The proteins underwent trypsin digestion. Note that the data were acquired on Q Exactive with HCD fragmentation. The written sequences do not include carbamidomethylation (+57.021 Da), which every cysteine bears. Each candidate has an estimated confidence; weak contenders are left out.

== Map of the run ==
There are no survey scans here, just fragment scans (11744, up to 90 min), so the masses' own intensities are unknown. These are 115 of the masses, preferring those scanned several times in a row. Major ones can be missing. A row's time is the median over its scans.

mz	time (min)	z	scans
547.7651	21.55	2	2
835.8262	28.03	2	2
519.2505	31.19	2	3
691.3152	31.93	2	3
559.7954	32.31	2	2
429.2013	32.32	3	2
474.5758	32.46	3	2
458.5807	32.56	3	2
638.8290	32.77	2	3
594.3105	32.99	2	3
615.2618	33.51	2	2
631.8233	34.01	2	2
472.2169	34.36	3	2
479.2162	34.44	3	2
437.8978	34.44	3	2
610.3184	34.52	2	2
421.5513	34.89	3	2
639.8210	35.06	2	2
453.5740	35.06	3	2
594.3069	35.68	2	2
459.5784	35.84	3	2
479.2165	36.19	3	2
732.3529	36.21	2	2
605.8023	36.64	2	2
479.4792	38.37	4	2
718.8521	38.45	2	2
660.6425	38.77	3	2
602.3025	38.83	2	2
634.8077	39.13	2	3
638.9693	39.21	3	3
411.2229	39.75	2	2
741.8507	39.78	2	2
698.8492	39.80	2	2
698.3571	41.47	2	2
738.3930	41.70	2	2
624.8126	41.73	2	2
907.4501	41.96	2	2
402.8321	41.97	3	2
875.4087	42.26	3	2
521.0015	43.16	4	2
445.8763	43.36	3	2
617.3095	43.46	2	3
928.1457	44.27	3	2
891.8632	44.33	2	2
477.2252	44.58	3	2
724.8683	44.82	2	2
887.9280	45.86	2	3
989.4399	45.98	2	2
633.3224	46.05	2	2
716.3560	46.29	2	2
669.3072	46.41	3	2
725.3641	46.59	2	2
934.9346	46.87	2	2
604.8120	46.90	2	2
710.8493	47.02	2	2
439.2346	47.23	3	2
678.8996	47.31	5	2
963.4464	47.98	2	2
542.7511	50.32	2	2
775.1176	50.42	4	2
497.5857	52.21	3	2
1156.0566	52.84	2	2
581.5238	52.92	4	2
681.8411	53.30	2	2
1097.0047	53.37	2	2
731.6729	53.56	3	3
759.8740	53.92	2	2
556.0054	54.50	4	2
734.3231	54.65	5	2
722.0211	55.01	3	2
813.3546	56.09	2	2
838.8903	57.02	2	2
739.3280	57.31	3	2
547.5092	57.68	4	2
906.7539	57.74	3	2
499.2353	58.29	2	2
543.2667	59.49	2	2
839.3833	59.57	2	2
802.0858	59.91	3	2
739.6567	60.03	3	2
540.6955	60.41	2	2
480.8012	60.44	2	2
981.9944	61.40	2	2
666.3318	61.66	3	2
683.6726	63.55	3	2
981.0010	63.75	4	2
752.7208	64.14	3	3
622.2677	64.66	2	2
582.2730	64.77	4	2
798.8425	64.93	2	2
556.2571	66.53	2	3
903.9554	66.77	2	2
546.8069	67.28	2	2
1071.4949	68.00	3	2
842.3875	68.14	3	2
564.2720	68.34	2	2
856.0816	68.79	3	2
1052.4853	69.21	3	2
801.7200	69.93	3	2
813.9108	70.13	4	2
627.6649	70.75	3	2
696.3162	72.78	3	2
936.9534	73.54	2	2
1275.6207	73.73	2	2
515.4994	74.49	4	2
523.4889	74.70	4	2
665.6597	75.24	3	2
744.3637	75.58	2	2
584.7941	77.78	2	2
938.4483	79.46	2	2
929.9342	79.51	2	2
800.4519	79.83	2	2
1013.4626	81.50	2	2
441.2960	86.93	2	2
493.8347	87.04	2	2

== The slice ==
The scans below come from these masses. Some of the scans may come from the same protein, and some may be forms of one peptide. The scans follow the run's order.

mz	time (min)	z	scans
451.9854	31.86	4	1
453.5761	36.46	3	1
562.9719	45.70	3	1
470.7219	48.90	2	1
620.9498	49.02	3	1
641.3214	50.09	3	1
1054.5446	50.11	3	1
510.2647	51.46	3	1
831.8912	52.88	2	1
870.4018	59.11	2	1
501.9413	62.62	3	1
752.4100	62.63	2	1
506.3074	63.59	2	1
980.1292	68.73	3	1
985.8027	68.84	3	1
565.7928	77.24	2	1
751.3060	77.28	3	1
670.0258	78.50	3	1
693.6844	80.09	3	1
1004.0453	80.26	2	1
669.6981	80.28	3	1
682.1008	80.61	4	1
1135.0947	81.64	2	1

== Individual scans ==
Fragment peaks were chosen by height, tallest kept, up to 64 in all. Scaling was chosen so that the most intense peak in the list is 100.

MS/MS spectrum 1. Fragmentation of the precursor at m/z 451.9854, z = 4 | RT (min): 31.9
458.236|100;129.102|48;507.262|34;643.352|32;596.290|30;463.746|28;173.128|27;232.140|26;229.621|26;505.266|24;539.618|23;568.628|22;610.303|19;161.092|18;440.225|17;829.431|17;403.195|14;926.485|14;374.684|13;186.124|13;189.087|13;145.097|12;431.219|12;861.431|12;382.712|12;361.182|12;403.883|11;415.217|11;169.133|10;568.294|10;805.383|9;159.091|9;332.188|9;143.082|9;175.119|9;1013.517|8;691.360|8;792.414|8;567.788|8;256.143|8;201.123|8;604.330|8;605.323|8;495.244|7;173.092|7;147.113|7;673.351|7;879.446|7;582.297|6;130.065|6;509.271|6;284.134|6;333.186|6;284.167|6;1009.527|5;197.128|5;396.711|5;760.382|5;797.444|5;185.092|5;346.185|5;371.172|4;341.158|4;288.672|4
Matches:
1. TSGGRHPVSPWGKPEGR | 99%
Peak labels: 175.119 = y1, 232.140 = y2, 361.182 = y3, 458.236 = y4, 229.621 = y4²⁺, 643.352 = y6, 829.431 = y7, 415.217 = y7²⁺, 926.485 = y8, 463.746 = y8²⁺, 1013.517 = y9, 507.262 = y9²⁺, 605.323 = y11²⁺, 403.883 = y11³⁺, 539.618 = y15³⁺, 568.628 = y16³⁺, 189.087 = b2, 596.290 = b6, 792.414 = b8, 396.711 = b8²⁺, 879.446 = b9, 440.225 = b9²⁺, 610.303 = b12²⁺, 861.431 = b9-H2O, 431.219 = b9-H2O²⁺, 161.092 = a2, 568.294 = a6, 169.133 = internal-PV-CO, 185.092 = internal-SP, 186.124 = internal-GK, 197.128 = internal-PV, 341.158 = internal-PWG, 371.172 = internal-SPW, 159.091 = Imm-W

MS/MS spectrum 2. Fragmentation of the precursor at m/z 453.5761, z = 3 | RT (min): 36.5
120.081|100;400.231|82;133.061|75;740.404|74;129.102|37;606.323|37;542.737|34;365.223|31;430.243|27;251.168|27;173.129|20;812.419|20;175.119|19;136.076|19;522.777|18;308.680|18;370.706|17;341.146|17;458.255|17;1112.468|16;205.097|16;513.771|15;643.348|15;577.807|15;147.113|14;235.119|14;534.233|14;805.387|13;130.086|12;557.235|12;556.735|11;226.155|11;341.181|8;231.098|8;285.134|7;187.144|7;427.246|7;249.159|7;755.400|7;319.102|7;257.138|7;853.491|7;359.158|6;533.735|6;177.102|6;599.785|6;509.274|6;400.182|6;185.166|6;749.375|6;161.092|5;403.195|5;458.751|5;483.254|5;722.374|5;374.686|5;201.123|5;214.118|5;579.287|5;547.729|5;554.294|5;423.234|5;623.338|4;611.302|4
Matches:
1. FGATELPKDPQR | 90%
Peak labels: 175.119 = y1, 400.231 = y3, 643.348 = y5, 740.404 = y6, 370.706 = y6²⁺, 853.491 = y7, 427.246 = y7²⁺, 577.807 = y10²⁺, 606.323 = y11²⁺, 205.097 = b2, 483.254 = y8-NH3²⁺, 177.102 = a2, 341.146 = internal-DPQ, 341.181 = internal-PKD, 359.158 = internal-GATE, 120.081 = Imm-F

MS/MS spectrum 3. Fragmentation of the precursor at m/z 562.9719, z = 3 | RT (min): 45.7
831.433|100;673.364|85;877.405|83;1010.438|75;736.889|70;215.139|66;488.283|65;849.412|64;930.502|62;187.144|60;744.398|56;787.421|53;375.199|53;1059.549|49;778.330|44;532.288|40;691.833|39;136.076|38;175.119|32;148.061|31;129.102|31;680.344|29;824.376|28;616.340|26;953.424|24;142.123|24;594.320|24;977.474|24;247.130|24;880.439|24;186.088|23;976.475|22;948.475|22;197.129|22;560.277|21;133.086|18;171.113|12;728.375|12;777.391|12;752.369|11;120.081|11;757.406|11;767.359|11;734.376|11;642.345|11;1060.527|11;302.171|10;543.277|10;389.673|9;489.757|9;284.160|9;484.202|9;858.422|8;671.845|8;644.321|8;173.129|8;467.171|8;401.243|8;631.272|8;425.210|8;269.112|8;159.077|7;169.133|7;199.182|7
Matches:
1. ITLGDKEVSAGQLAER | 99%
Peak labels: 175.119 = y1, 375.199 = y3, 488.283 = y4, 616.340 = y5, 673.364 = y6, 744.398 = y7, 831.433 = y8, 930.502 = y9, 1059.549 = y10, 594.320 = y11²⁺, 680.344 = y13²⁺, 736.889 = y14²⁺, 787.421 = y15²⁺, 215.139 = b2, 757.406 = b7, 728.375 = y14-NH3²⁺, 197.129 = b2-H2O, 187.144 = a2, 159.077 = internal-SA, 171.113 = internal-LG, 186.088 = internal-GQ

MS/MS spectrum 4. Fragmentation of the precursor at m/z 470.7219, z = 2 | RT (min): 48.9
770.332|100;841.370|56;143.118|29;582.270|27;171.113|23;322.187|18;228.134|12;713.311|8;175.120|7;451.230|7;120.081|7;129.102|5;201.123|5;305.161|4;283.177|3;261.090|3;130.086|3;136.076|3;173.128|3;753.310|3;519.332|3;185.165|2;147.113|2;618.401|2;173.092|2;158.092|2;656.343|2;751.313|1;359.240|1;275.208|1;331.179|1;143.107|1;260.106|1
Matches:
1. VAGMMEFR | 99%
Peak labels: 175.120 = y1, 322.187 = y2, 451.230 = y3, 582.270 = y4, 713.311 = y5, 770.332 = y6, 841.370 = y7, 171.113 = b2, 228.134 = b3, 158.092 = y1-NH3, 305.161 = y2-NH3, 753.310 = y6-NH3, 143.118 = a2, 260.106 = internal-AGM, 261.090 = internal-ME, 120.081 = Imm-F

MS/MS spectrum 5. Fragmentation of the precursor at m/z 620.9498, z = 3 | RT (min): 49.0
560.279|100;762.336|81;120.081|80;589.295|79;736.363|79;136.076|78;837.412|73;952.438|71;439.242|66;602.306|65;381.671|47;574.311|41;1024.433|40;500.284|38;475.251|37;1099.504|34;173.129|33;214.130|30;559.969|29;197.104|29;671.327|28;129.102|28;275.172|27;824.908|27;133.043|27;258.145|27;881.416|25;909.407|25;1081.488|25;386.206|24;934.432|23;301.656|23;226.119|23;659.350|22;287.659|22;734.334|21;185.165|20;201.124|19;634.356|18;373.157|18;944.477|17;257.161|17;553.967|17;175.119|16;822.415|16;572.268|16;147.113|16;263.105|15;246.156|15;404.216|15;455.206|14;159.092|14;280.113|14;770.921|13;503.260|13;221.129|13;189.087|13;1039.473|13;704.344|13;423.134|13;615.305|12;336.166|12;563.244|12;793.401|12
Matches:
1. GRPQYCFDTFNAEQK | 99%
Peak labels: 147.113 = y1, 275.172 = y2, 404.216 = y3, 475.251 = y4, 589.295 = y5, 736.363 = y6, 837.412 = y7, 952.438 = y8, 1099.504 = y9, 214.130 = b2, 439.242 = b4, 602.306 = b5, 301.656 = b5²⁺, 762.336 = b6, 381.671 = b6²⁺, 909.407 = b7, 455.206 = b7²⁺, 1024.433 = b8, 563.244 = b9²⁺, 129.102 = y1-H2O, 257.161 = y2-H2O, 258.145 = y2-NH3, 386.206 = y3-H2O, 572.268 = y5-NH3, 934.432 = y8-H2O, 1081.488 = y9-H2O, 197.104 = b2-NH3, 373.157 = b6-NH3²⁺, 574.311 = a5, 881.416 = a7, 226.119 = internal-PQ, 263.105 = internal-FD, 423.134 = internal-CFD, 120.081 = Imm-F, 133.043 = Imm-C(cam), 136.076 = Imm-Y

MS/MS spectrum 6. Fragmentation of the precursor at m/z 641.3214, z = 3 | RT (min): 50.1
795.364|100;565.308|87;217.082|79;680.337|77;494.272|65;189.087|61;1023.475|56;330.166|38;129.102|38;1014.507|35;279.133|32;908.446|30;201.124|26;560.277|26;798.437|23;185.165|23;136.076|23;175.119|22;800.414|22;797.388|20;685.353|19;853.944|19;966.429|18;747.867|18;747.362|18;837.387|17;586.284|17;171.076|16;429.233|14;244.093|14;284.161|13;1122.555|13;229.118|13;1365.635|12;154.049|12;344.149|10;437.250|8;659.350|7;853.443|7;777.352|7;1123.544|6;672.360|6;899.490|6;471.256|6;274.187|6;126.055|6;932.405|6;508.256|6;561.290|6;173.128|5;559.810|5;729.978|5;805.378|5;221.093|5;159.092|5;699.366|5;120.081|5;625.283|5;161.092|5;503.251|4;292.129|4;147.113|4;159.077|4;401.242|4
Matches:
1. SELVKDQVDLDDAGYVR | 99%
Peak labels: 175.119 = y1, 274.187 = y2, 437.250 = y3, 494.272 = y4, 565.308 = y5, 680.337 = y6, 795.364 = y7, 908.446 = y8, 1023.475 = y9, 1122.555 = y10, 1365.635 = y12, 747.362 = y13²⁺, 853.443 = y15²⁺, 217.082 = b2, 330.166 = b3, 429.233 = b4, 672.360 = b6, 800.414 = b7, 899.490 = b8, 1014.507 = b9, 777.352 = y7-H2O, 189.087 = a2, 401.242 = a4, 201.124 = internal-DL-CO, 221.093 = internal-GY, 229.118 = internal-DL, 244.093 = internal-DQ, 292.129 = internal-AGY, 471.256 = internal-VKDQ, 136.076 = Imm-Y, 747.867 = y13²⁺+i

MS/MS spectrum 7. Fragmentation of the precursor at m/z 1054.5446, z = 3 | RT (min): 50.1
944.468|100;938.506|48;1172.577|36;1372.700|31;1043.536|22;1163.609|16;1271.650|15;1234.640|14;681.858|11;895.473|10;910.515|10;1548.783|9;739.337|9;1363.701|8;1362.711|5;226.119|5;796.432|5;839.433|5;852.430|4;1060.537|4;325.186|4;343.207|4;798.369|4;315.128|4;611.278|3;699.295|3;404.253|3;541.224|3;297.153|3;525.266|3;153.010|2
Matches:
1. SVRPGAVEAAPQAGAGEQITVEVPAQDESAVK | 90%
Peak labels: 404.253 = y4, 944.468 = y9, 1043.536 = y10, 1172.577 = y11, 1271.650 = y12, 1372.700 = y13, 343.207 = b3, 796.432 = b8, 938.506 = b10, 1163.609 = b12, 1234.640 = b13, 1362.711 = b15, 681.858 = b15²⁺, 1548.783 = b17, 895.473 = b19²⁺, 910.515 = a10, 226.119 = internal-PQ, 297.153 = internal-APQ, 315.128 = internal-GEQ, 325.186 = internal-PGAV, 525.266 = internal-PGAVEA, 541.224 = internal-PAQDE

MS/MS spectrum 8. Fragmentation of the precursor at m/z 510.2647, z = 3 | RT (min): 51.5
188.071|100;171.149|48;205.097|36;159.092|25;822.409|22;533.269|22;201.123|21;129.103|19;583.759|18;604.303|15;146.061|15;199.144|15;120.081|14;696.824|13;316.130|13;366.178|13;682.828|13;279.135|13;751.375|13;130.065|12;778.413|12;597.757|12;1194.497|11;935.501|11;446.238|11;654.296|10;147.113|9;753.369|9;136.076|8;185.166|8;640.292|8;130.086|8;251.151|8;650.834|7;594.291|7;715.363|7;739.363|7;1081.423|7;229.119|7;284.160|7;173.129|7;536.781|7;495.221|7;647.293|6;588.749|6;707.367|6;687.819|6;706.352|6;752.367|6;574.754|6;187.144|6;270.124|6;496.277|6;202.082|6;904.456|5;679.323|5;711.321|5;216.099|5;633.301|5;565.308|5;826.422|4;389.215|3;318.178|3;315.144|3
Matches:
1. VEDLHLAFASGAGNK | 99%
Peak labels: 147.113 = y1, 318.178 = y3, 389.215 = y4, 446.238 = y5, 533.269 = y6, 604.303 = y7, 751.375 = y8, 822.409 = y9, 935.501 = y10, 536.781 = y11²⁺, 650.834 = y13²⁺, 715.363 = y14²⁺, 229.119 = b2, 594.291 = b5, 707.367 = b6, 778.413 = b7, 129.103 = y1-H2O, 130.086 = y1-NH3, 706.352 = y14-H2O²⁺, 682.828 = b14-H2O²⁺, 201.123 = a2, 216.099 = internal-ASG, 366.178 = internal-DLH, 495.221 = internal-EDLH, 120.081 = Imm-F

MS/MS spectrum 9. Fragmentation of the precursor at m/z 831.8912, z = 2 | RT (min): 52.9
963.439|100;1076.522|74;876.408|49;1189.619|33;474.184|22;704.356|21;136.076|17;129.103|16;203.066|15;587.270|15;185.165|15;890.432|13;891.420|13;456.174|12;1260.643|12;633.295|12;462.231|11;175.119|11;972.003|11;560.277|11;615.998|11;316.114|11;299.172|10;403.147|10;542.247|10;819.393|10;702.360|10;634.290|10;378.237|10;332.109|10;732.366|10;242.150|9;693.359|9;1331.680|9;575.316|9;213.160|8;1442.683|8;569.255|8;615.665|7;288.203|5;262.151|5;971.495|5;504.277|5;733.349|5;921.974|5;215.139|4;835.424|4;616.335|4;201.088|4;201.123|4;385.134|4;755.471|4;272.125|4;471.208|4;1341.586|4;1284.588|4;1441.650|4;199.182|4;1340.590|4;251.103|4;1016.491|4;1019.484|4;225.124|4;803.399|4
Matches:
1. SDEAALLSGDEASELR | 99%
Peak labels: 175.119 = y1, 288.203 = y2, 504.277 = y4, 575.316 = y5, 704.356 = y6, 819.393 = y7, 876.408 = y8, 963.439 = y9, 1076.522 = y10, 1260.643 = y12, 1331.680 = y13, 203.066 = b2, 332.109 = b3, 403.147 = b4, 474.184 = b5, 587.270 = b6, 385.134 = b4-H2O, 456.174 = b5-H2O, 569.255 = b6-H2O, 201.088 = internal-EA, 201.123 = internal-LS, 272.125 = internal-EAA, 316.114 = internal-DEA

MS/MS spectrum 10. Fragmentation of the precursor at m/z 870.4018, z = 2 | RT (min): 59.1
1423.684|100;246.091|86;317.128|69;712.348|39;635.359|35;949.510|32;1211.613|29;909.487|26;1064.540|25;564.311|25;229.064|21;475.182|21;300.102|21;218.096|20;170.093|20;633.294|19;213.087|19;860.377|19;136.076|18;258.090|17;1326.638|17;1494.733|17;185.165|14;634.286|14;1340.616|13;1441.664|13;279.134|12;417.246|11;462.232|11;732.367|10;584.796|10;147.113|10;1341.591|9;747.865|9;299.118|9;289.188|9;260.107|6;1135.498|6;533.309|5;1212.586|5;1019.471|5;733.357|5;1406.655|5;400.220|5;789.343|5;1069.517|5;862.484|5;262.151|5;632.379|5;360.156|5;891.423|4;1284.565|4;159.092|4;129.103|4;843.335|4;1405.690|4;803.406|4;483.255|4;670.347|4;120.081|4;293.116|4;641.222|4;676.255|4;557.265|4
Matches:
1. NMAPDFDSNIAFQAAK | 90%
Peak labels: 147.113 = y1, 289.188 = y3, 417.246 = y4, 564.311 = y5, 635.359 = y6, 862.484 = y8, 949.510 = y9, 1064.540 = y10, 1211.613 = y11, 1326.638 = y12, 1423.684 = y13, 712.348 = y13²⁺, 1494.733 = y14, 747.865 = y14²⁺, 246.091 = b2, 317.128 = b3, 129.103 = y1-H2O, 400.220 = y4-NH3, 1405.690 = y13-H2O, 1406.655 = y13-NH3, 229.064 = b2-NH3, 299.118 = b3-H2O, 300.102 = b3-NH3, 218.096 = a2, 213.087 = internal-PD, 360.156 = internal-PDF, 475.182 = internal-PDFD, 676.255 = internal-PDFDSN, 120.081 = Imm-F

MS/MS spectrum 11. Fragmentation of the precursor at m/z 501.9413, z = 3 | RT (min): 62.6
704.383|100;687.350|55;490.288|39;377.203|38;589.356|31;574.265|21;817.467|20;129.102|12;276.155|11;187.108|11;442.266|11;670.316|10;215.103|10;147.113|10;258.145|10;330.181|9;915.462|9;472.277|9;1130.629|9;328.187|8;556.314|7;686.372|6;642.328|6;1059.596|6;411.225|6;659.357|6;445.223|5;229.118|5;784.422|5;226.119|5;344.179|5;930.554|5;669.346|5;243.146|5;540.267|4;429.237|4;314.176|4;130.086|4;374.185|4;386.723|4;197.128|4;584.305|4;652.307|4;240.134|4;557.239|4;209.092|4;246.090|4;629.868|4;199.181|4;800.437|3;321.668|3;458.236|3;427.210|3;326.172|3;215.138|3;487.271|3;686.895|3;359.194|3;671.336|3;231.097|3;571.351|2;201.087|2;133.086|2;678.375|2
Matches:
1. MNKAELIDVLTEK | 99%
Peak labels: 147.113 = y1, 276.155 = y2, 377.203 = y3, 490.288 = y4, 589.356 = y5, 704.383 = y6, 817.467 = y7, 930.554 = y8, 1059.596 = y9, 1130.629 = y10, 629.868 = y11²⁺, 686.895 = y12²⁺, 246.090 = b2, 374.185 = b3, 445.223 = b4, 574.265 = b5, 687.350 = b6, 344.179 = b6²⁺, 800.437 = b7, 915.462 = b8, 458.236 = b8²⁺, 129.102 = y1-H2O, 130.086 = y1-NH3, 258.145 = y2-H2O, 359.194 = y3-H2O, 472.277 = y4-H2O, 571.351 = y5-H2O, 686.372 = y6-H2O, 678.375 = y12-NH3²⁺, 427.210 = b4-H2O, 557.239 = b5-NH3, 669.346 = b6-H2O, 659.357 = a6, 187.108 = internal-DV-CO, 197.128 = internal-LT-H2O, 201.087 = internal-AE, 215.103 = internal-DV, 215.138 = internal-LT, 229.118 = internal-ID, 231.097 = internal-TE, 243.146 = internal-NK, 328.187 = internal-IDV, 429.237 = internal-DVLT, 442.266 = internal-KAEL

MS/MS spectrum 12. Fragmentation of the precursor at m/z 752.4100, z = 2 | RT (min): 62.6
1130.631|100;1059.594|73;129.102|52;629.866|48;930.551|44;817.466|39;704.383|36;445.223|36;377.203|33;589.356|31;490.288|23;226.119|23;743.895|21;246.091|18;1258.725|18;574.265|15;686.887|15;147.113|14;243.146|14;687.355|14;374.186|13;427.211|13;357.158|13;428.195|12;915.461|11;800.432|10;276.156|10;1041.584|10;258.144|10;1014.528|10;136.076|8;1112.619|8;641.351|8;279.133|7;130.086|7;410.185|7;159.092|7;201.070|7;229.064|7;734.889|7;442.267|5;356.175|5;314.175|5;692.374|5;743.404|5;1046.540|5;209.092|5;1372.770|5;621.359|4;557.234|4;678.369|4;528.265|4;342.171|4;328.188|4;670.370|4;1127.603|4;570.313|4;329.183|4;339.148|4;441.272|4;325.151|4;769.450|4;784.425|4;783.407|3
Same neutral mass as scan 11, in a different charge state and at about the same time. Recurring here: that scan's y5, y6, y7, y8, y9, y10, y11²⁺ and y12²⁺.
Matches:
1. MNKAELIDVLTEK | 99%
Peak labels: 147.113 = y1, 276.156 = y2, 377.203 = y3, 490.288 = y4, 589.356 = y5, 704.383 = y6, 817.466 = y7, 930.551 = y8, 1059.594 = y9, 1130.631 = y10, 1258.725 = y11, 629.866 = y11²⁺, 1372.770 = y12, 686.887 = y12²⁺, 246.091 = b2, 374.186 = b3, 445.223 = b4, 574.265 = b5, 687.355 = b6, 800.432 = b7, 915.461 = b8, 1014.528 = b9, 1127.603 = b10, 129.102 = y1-H2O, 130.086 = y1-NH3, 258.144 = y2-H2O, 1041.584 = y9-H2O, 1112.619 = y10-H2O, 621.359 = y11-NH3²⁺, 678.369 = y12-NH3²⁺, 229.064 = b2-NH3, 356.175 = b3-H2O, 357.158 = b3-NH3, 427.211 = b4-H2O, 428.195 = b4-NH3, 557.234 = b5-NH3, 783.407 = b7-NH3, 743.404 = p-H2O²⁺, 743.895 = p-NH3²⁺, 243.146 = internal-NK, 328.188 = internal-IDV, 329.183 = internal-KAE, 441.272 = internal-LIDV, 442.267 = internal-KAEL

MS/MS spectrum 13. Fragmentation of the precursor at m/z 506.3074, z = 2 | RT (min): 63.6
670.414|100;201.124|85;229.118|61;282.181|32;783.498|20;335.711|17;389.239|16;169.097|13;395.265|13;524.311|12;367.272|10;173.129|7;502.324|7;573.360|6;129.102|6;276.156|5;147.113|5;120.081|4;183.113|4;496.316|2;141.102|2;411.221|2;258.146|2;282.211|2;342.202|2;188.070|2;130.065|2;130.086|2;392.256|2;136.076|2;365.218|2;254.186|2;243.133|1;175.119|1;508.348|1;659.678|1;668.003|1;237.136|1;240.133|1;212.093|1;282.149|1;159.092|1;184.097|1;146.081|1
Matches:
1. DLLPAIIEK | 99%
Peak labels: 147.113 = y1, 276.156 = y2, 389.239 = y3, 502.324 = y4, 573.360 = y5, 670.414 = y6, 335.711 = y6²⁺, 783.498 = y7, 392.256 = y7²⁺, 229.118 = b2, 342.202 = b3, 129.102 = y1-H2O, 130.086 = y1-NH3, 258.146 = y2-H2O, 201.124 = a2, 141.102 = internal-PA-CO, 169.097 = internal-PA, 243.133 = internal-IE, 282.181 = internal-LPA, 395.265 = internal-LLPA, 524.311 = internal-PAIIE

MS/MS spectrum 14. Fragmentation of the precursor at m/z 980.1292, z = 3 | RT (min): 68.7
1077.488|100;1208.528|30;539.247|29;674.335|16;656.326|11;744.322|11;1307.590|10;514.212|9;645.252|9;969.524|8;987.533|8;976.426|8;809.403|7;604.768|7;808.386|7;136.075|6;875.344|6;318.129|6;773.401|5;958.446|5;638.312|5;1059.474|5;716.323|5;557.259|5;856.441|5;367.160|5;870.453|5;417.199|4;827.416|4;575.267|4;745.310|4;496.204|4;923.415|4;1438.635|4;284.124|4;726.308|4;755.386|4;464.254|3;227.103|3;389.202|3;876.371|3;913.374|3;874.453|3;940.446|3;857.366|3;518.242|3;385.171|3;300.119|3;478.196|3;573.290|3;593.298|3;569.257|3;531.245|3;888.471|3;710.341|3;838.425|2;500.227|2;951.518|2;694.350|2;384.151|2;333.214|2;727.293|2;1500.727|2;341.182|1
Matches:
1. TTDVTGVVTLPEGTEMVMPGDNTEMSVK | 99%
Peak labels: 333.214 = y3, 464.254 = y4, 593.298 = y5, 694.350 = y6, 808.386 = y7, 923.415 = y8, 1077.488 = y10, 539.247 = y10²⁺, 1208.528 = y11, 604.768 = y11²⁺, 1307.590 = y12, 1438.635 = y13, 976.426 = y18²⁺, 318.129 = b3, 417.199 = b4, 518.242 = b5, 575.267 = b6, 674.335 = b7, 773.401 = b8, 874.453 = b9, 987.533 = b10, 1059.474 = y10-H2O, 300.119 = b3-H2O, 557.259 = b6-H2O, 656.326 = b7-H2O, 755.386 = b8-H2O, 856.441 = b9-H2O, 969.524 = b10-H2O, 389.202 = a4, 227.103 = internal-PE, 284.124 = internal-PEG, 384.151 = internal-PGDN, 385.171 = internal-PEGT, 514.212 = internal-PEGTE, 645.252 = internal-PEGTEM

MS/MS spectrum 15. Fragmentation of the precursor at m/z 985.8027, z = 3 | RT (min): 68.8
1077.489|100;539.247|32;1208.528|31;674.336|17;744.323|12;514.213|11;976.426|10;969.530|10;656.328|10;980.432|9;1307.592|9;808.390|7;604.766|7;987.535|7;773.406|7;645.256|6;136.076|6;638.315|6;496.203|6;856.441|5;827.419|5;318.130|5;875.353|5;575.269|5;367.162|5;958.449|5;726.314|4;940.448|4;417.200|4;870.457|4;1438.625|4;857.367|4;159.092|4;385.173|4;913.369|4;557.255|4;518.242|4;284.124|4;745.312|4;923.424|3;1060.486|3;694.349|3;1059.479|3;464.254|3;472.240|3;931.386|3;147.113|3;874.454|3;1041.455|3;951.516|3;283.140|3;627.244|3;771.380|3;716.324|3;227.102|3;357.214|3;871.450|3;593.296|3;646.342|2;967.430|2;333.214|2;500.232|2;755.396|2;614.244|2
Matches:
1. TTDVTGVVTLPEGTEM(+15.99)VMPGDNTEMSVK picked at isotope +1 | 65%
2. TTDVTGVVTLP(+15.99)EGTEMVMPGDNTEMSVK picked at isotope +1 | 25%
The site of the modification is ambiguous.
Peak labels for the leading candidate: 147.113 = y1, 333.214 = y3, 464.254 = y4, 593.296 = y5, 694.349 = y6, 808.390 = y7, 923.424 = y8, 980.432 = y9, 1077.489 = y10, 539.247 = y10²⁺, 1208.528 = y11, 604.766 = y11²⁺, 1307.592 = y12, 318.130 = b3, 417.200 = b4, 518.242 = b5, 575.269 = b6, 674.336 = b7, 773.406 = b8, 874.454 = b9, 987.535 = b10, 1059.479 = y10-H2O, 500.232 = b5-H2O, 557.255 = b6-H2O, 656.328 = b7-H2O, 755.396 = b8-H2O, 856.441 = b9-H2O, 969.530 = b10-H2O, 646.342 = a7, 227.102 = internal-PE, 284.124 = internal-PEG, 357.214 = internal-VTGV, 385.173 = internal-PEGT, 514.213 = internal-PEGTE, 614.244 = internal-PGDNTE, 1060.486 = y10-H2O+i

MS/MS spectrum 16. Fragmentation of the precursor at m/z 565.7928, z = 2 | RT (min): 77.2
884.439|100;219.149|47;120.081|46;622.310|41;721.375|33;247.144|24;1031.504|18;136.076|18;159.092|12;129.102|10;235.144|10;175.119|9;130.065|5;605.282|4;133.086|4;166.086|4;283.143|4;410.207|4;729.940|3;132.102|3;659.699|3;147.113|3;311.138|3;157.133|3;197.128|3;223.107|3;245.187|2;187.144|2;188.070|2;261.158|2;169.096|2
Matches:
1. VFYVNWFR | 99%
Peak labels: 175.119 = y1, 622.310 = y4, 721.375 = y5, 884.439 = y6, 1031.504 = y7, 247.144 = b2, 410.207 = b3, 605.282 = y4-NH3, 219.149 = a2, 283.143 = internal-FY-CO, 311.138 = internal-FY, 120.081 = Imm-F, 136.076 = Imm-Y, 159.092 = Imm-W

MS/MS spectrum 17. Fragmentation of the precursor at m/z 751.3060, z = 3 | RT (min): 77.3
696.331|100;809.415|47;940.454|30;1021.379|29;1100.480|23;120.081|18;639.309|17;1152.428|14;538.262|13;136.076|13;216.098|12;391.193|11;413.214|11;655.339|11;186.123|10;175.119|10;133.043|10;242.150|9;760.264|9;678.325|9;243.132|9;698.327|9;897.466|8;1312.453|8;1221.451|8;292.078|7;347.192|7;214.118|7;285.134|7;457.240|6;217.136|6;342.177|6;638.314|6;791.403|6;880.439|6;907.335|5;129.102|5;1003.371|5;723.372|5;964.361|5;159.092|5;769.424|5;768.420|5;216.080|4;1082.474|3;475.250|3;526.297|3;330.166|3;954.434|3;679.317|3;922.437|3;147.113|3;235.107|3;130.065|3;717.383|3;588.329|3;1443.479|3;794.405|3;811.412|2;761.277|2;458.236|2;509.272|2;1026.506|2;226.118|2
Matches:
1. FHGN(+0.98)GMDFGGMCMLGTFSER | 90%
Peak labels: 175.119 = y1, 391.193 = y3, 538.262 = y4, 639.309 = y5, 696.331 = y6, 809.415 = y7, 940.454 = y8, 1100.480 = y9, 285.134 = b2, 760.264 = b7, 907.335 = b8, 964.361 = b9, 1021.379 = b10, 1152.428 = b11, 1312.453 = b12, 1443.479 = b13, 678.325 = y6-H2O, 791.403 = y7-H2O, 922.437 = y8-H2O, 1082.474 = y9-H2O, 1003.371 = b10-H2O, 235.107 = internal-FS, 292.078 = internal-MC, 120.081 = Imm-F, 133.043 = Imm-C(cam)

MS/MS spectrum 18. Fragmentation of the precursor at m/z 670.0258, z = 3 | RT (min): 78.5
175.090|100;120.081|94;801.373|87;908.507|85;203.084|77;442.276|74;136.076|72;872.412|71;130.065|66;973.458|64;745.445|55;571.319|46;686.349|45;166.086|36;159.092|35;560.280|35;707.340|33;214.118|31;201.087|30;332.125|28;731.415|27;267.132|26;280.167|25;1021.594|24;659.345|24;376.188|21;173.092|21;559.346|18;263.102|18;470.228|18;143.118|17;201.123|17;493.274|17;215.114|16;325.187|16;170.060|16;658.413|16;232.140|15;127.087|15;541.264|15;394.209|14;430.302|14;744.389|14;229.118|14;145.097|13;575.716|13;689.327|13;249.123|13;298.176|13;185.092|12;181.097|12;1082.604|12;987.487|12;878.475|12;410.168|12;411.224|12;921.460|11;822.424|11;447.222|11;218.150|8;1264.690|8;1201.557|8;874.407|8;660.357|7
Matches:
1. LDFAPSLGN(+0.98)AIYSVELVAK | 95%
Peak labels: 218.150 = y2, 430.302 = y4, 559.346 = y5, 658.413 = y6, 745.445 = y7, 908.507 = y8, 1021.594 = y9, 1264.690 = y12, 229.118 = b2, 376.188 = b3, 447.222 = b4, 744.389 = b7, 987.487 = b10, 201.123 = a2, 280.167 = internal-PSL-H2O, 298.176 = internal-PSL, 470.228 = internal-PSLGN(+0.98), 541.264 = internal-PSLGN(+0.98)A, 120.081 = Imm-F, 136.076 = Imm-Y

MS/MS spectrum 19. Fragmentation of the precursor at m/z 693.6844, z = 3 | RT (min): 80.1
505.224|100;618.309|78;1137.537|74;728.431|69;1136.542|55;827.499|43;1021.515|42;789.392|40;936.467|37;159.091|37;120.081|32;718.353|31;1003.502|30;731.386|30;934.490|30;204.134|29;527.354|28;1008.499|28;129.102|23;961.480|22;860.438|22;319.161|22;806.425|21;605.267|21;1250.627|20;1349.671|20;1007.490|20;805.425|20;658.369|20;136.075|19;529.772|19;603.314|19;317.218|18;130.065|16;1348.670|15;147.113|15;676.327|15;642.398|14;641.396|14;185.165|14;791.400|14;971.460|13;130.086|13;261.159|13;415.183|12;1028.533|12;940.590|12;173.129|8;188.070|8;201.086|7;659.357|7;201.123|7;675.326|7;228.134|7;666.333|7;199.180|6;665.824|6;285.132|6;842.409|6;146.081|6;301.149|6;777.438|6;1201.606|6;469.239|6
Matches:
1. LFLHFFESPTEILGEDGK | 99%
Peak labels: 147.113 = y1, 204.134 = y2, 319.161 = y3, 505.224 = y5, 618.309 = y6, 731.386 = y7, 860.438 = y8, 961.480 = y9, 529.772 = y10²⁺, 261.159 = b2, 658.369 = b5, 934.490 = b7, 1021.515 = b8, 1348.670 = b11, 129.102 = y1-H2O, 130.086 = y1-NH3, 301.149 = y3-H2O, 1003.502 = b8-H2O, 1201.606 = b10-H2O, 665.824 = b11-H2O²⁺, 285.132 = internal-HF, 415.183 = internal-ESPT, 120.081 = Imm-F, 1349.671 = b11+i

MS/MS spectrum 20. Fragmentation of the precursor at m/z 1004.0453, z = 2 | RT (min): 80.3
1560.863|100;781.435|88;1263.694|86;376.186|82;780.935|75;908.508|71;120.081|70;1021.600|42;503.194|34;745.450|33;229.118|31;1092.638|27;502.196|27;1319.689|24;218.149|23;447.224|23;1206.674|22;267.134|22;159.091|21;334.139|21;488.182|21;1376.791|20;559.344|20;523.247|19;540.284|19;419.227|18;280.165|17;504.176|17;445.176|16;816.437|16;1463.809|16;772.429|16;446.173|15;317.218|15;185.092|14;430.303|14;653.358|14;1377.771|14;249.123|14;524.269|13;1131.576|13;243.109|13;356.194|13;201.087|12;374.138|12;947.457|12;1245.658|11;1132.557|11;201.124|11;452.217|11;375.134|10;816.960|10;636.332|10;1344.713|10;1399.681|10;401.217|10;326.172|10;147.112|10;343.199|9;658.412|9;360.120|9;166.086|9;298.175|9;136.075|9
Compared with scan 18, this peptide measures about 0.98 Da lighter. Shared peaks include that scan's b4, y2, y4, y5, y6, y7, y8 and y9. Moved by the same mass: scan 18's y12 to 1263.694.
Matches:
1. LDFAPSLGNAIYSVELVAK | 99%
Peak labels: 147.112 = y1, 218.149 = y2, 317.218 = y3, 430.303 = y4, 559.344 = y5, 658.412 = y6, 745.450 = y7, 908.508 = y8, 1021.600 = y9, 1092.638 = y10, 1206.674 = y11, 1263.694 = y12, 1463.809 = y14, 1560.863 = y15, 780.935 = y15²⁺, 229.118 = b2, 376.186 = b3, 447.224 = b4, 772.429 = y15-NH3²⁺, 201.124 = a2, 419.227 = a4, 185.092 = internal-PS, 243.109 = internal-GNA, 280.165 = internal-PSL-H2O, 298.175 = internal-PSL, 334.139 = internal-DFA, 356.194 = internal-LGNA, 120.081 = Imm-F, 136.075 = Imm-Y, 781.435 = y15²⁺+i

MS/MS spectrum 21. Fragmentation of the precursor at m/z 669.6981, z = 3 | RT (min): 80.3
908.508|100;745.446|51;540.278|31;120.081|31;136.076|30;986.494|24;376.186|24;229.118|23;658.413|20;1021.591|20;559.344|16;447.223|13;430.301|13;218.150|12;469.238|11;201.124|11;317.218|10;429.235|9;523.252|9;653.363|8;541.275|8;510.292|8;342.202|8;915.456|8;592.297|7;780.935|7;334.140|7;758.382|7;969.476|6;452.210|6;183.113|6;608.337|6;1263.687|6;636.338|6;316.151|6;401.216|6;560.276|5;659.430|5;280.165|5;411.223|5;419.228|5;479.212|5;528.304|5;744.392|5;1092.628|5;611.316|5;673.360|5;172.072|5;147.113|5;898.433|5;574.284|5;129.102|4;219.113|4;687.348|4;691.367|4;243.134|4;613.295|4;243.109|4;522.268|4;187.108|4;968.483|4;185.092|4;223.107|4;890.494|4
Same neutral mass as scan 20, in a different charge state and at about the same time. Recurring here: scan 20's y5, y6, y7, y8, y9, y10, y12 and y15²⁺.
Matches:
1. LDFAPSLGNAIYSVELVAK | 99%
Peak labels: 147.113 = y1, 218.150 = y2, 317.218 = y3, 430.301 = y4, 559.344 = y5, 658.413 = y6, 745.446 = y7, 908.508 = y8, 1021.591 = y9, 1092.628 = y10, 1263.687 = y12, 780.935 = y15²⁺, 229.118 = b2, 376.186 = b3, 447.223 = b4, 744.392 = b7, 915.456 = b9, 986.494 = b10, 129.102 = y1-H2O, 890.494 = y8-H2O, 613.295 = b6-H2O, 898.433 = b9-NH3, 968.483 = b10-H2O, 201.124 = a2, 419.228 = a4, 172.072 = internal-GN, 185.092 = internal-PS, 187.108 = internal-SV, 219.113 = internal-FA, 243.109 = internal-GNA, 243.134 = internal-EL, 316.151 = internal-SVE, 334.140 = internal-DFA, 342.202 = internal-VEL, 429.235 = internal-SVEL, 469.238 = internal-PSLGN, 479.212 = internal-YSVE, 540.278 = internal-PSLGNA, 120.081 = Imm-F, 136.076 = Imm-Y

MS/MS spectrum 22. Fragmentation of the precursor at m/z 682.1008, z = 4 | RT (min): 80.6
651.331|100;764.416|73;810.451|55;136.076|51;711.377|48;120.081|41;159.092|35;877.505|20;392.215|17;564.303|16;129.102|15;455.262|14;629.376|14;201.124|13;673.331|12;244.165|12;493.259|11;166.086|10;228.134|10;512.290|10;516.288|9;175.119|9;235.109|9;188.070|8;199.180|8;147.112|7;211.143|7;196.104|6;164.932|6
Matches:
1. LAQQAAGAVVAYLDDETMLLSATSASK picked at isotope +1 | 90%
Peak labels: 147.112 = y1, 392.215 = y4, 493.259 = y5, 564.303 = y6, 651.331 = y7, 764.416 = y8, 877.505 = y9, 512.290 = b5, 711.377 = b8, 810.451 = b9, 129.102 = y1-H2O, 201.124 = internal-LS, 228.134 = internal-GAV, 235.109 = internal-AY, 136.076 = Imm-Y

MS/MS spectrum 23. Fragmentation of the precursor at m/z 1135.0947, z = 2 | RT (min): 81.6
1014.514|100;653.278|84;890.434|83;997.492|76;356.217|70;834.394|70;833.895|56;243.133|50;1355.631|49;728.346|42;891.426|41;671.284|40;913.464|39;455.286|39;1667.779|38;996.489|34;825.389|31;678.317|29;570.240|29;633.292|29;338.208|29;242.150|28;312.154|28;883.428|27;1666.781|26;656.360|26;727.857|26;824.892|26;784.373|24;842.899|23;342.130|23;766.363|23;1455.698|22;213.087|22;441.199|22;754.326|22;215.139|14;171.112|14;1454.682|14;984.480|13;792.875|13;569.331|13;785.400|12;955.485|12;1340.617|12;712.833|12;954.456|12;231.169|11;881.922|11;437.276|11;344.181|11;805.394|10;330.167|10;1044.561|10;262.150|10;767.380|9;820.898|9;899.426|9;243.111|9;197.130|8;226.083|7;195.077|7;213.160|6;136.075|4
Matches:
1. ELIVNSEQTPDEVETLVAAVL | 99%
Peak labels: 231.169 = y2, 243.133 = b2, 356.217 = b3, 455.286 = b4, 569.331 = b5, 656.360 = b6, 785.400 = b7, 913.464 = b8, 1014.514 = b9, 1355.631 = b12, 1454.682 = b13, 213.160 = y2-H2O, 338.208 = b3-H2O, 437.276 = b4-H2O, 767.380 = b7-H2O, 996.489 = b9-H2O, 997.492 = b9-NH3, 1666.781 = b15-H2O, 1667.779 = b15-NH3, 215.139 = a2, 242.150 = internal-VAA, 312.154 = internal-VET-H2O, 330.167 = internal-VET, 342.130 = internal-PDE, 344.181 = internal-ETL, 441.199 = internal-PDEV, 570.240 = internal-PDEVE, 671.284 = internal-PDEVET, 1455.698 = b13+i

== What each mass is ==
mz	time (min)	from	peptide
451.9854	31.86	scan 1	TSGGRHPVSPWGKPEGR
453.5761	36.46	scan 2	FGATELPKDPQR
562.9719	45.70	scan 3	ITLGDKEVSAGQLAER
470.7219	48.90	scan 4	VAGMMEFR
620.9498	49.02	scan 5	GRPQYCFDTFNAEQK
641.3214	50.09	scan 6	SELVKDQVDLDDAGYVR
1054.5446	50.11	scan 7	SVRPGAVEAAPQAGAGEQITVEVPAQDESAVK
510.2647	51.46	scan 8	VEDLHLAFASGAGNK
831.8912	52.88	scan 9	SDEAALLSGDEASELR
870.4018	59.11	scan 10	NMAPDFDSNIAFQAAK
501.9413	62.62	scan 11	MNKAELIDVLTEK
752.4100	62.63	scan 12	MNKAELIDVLTEK
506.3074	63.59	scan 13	DLLPAIIEK
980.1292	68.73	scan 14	TTDVTGVVTLPEGTEMVMPGDNTEMSVK
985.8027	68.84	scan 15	TTDVTGVVTLPEGTEM(+15.99)VMPGDNTEMSVK picked at isotope +1 (site uncertain)
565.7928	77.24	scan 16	VFYVNWFR
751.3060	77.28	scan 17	FHGN(+0.98)GMDFGGMCMLGTFSER
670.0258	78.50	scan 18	LDFAPSLGN(+0.98)AIYSVELVAK
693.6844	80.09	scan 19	LFLHFFESPTEILGEDGK
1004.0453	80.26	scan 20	LDFAPSLGNAIYSVELVAK
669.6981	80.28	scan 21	LDFAPSLGNAIYSVELVAK
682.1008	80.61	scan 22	LAQQAAGAVVAYLDDETMLLSATSASK picked at isotope +1
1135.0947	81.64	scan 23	ELIVNSEQTPDEVETLVAAVL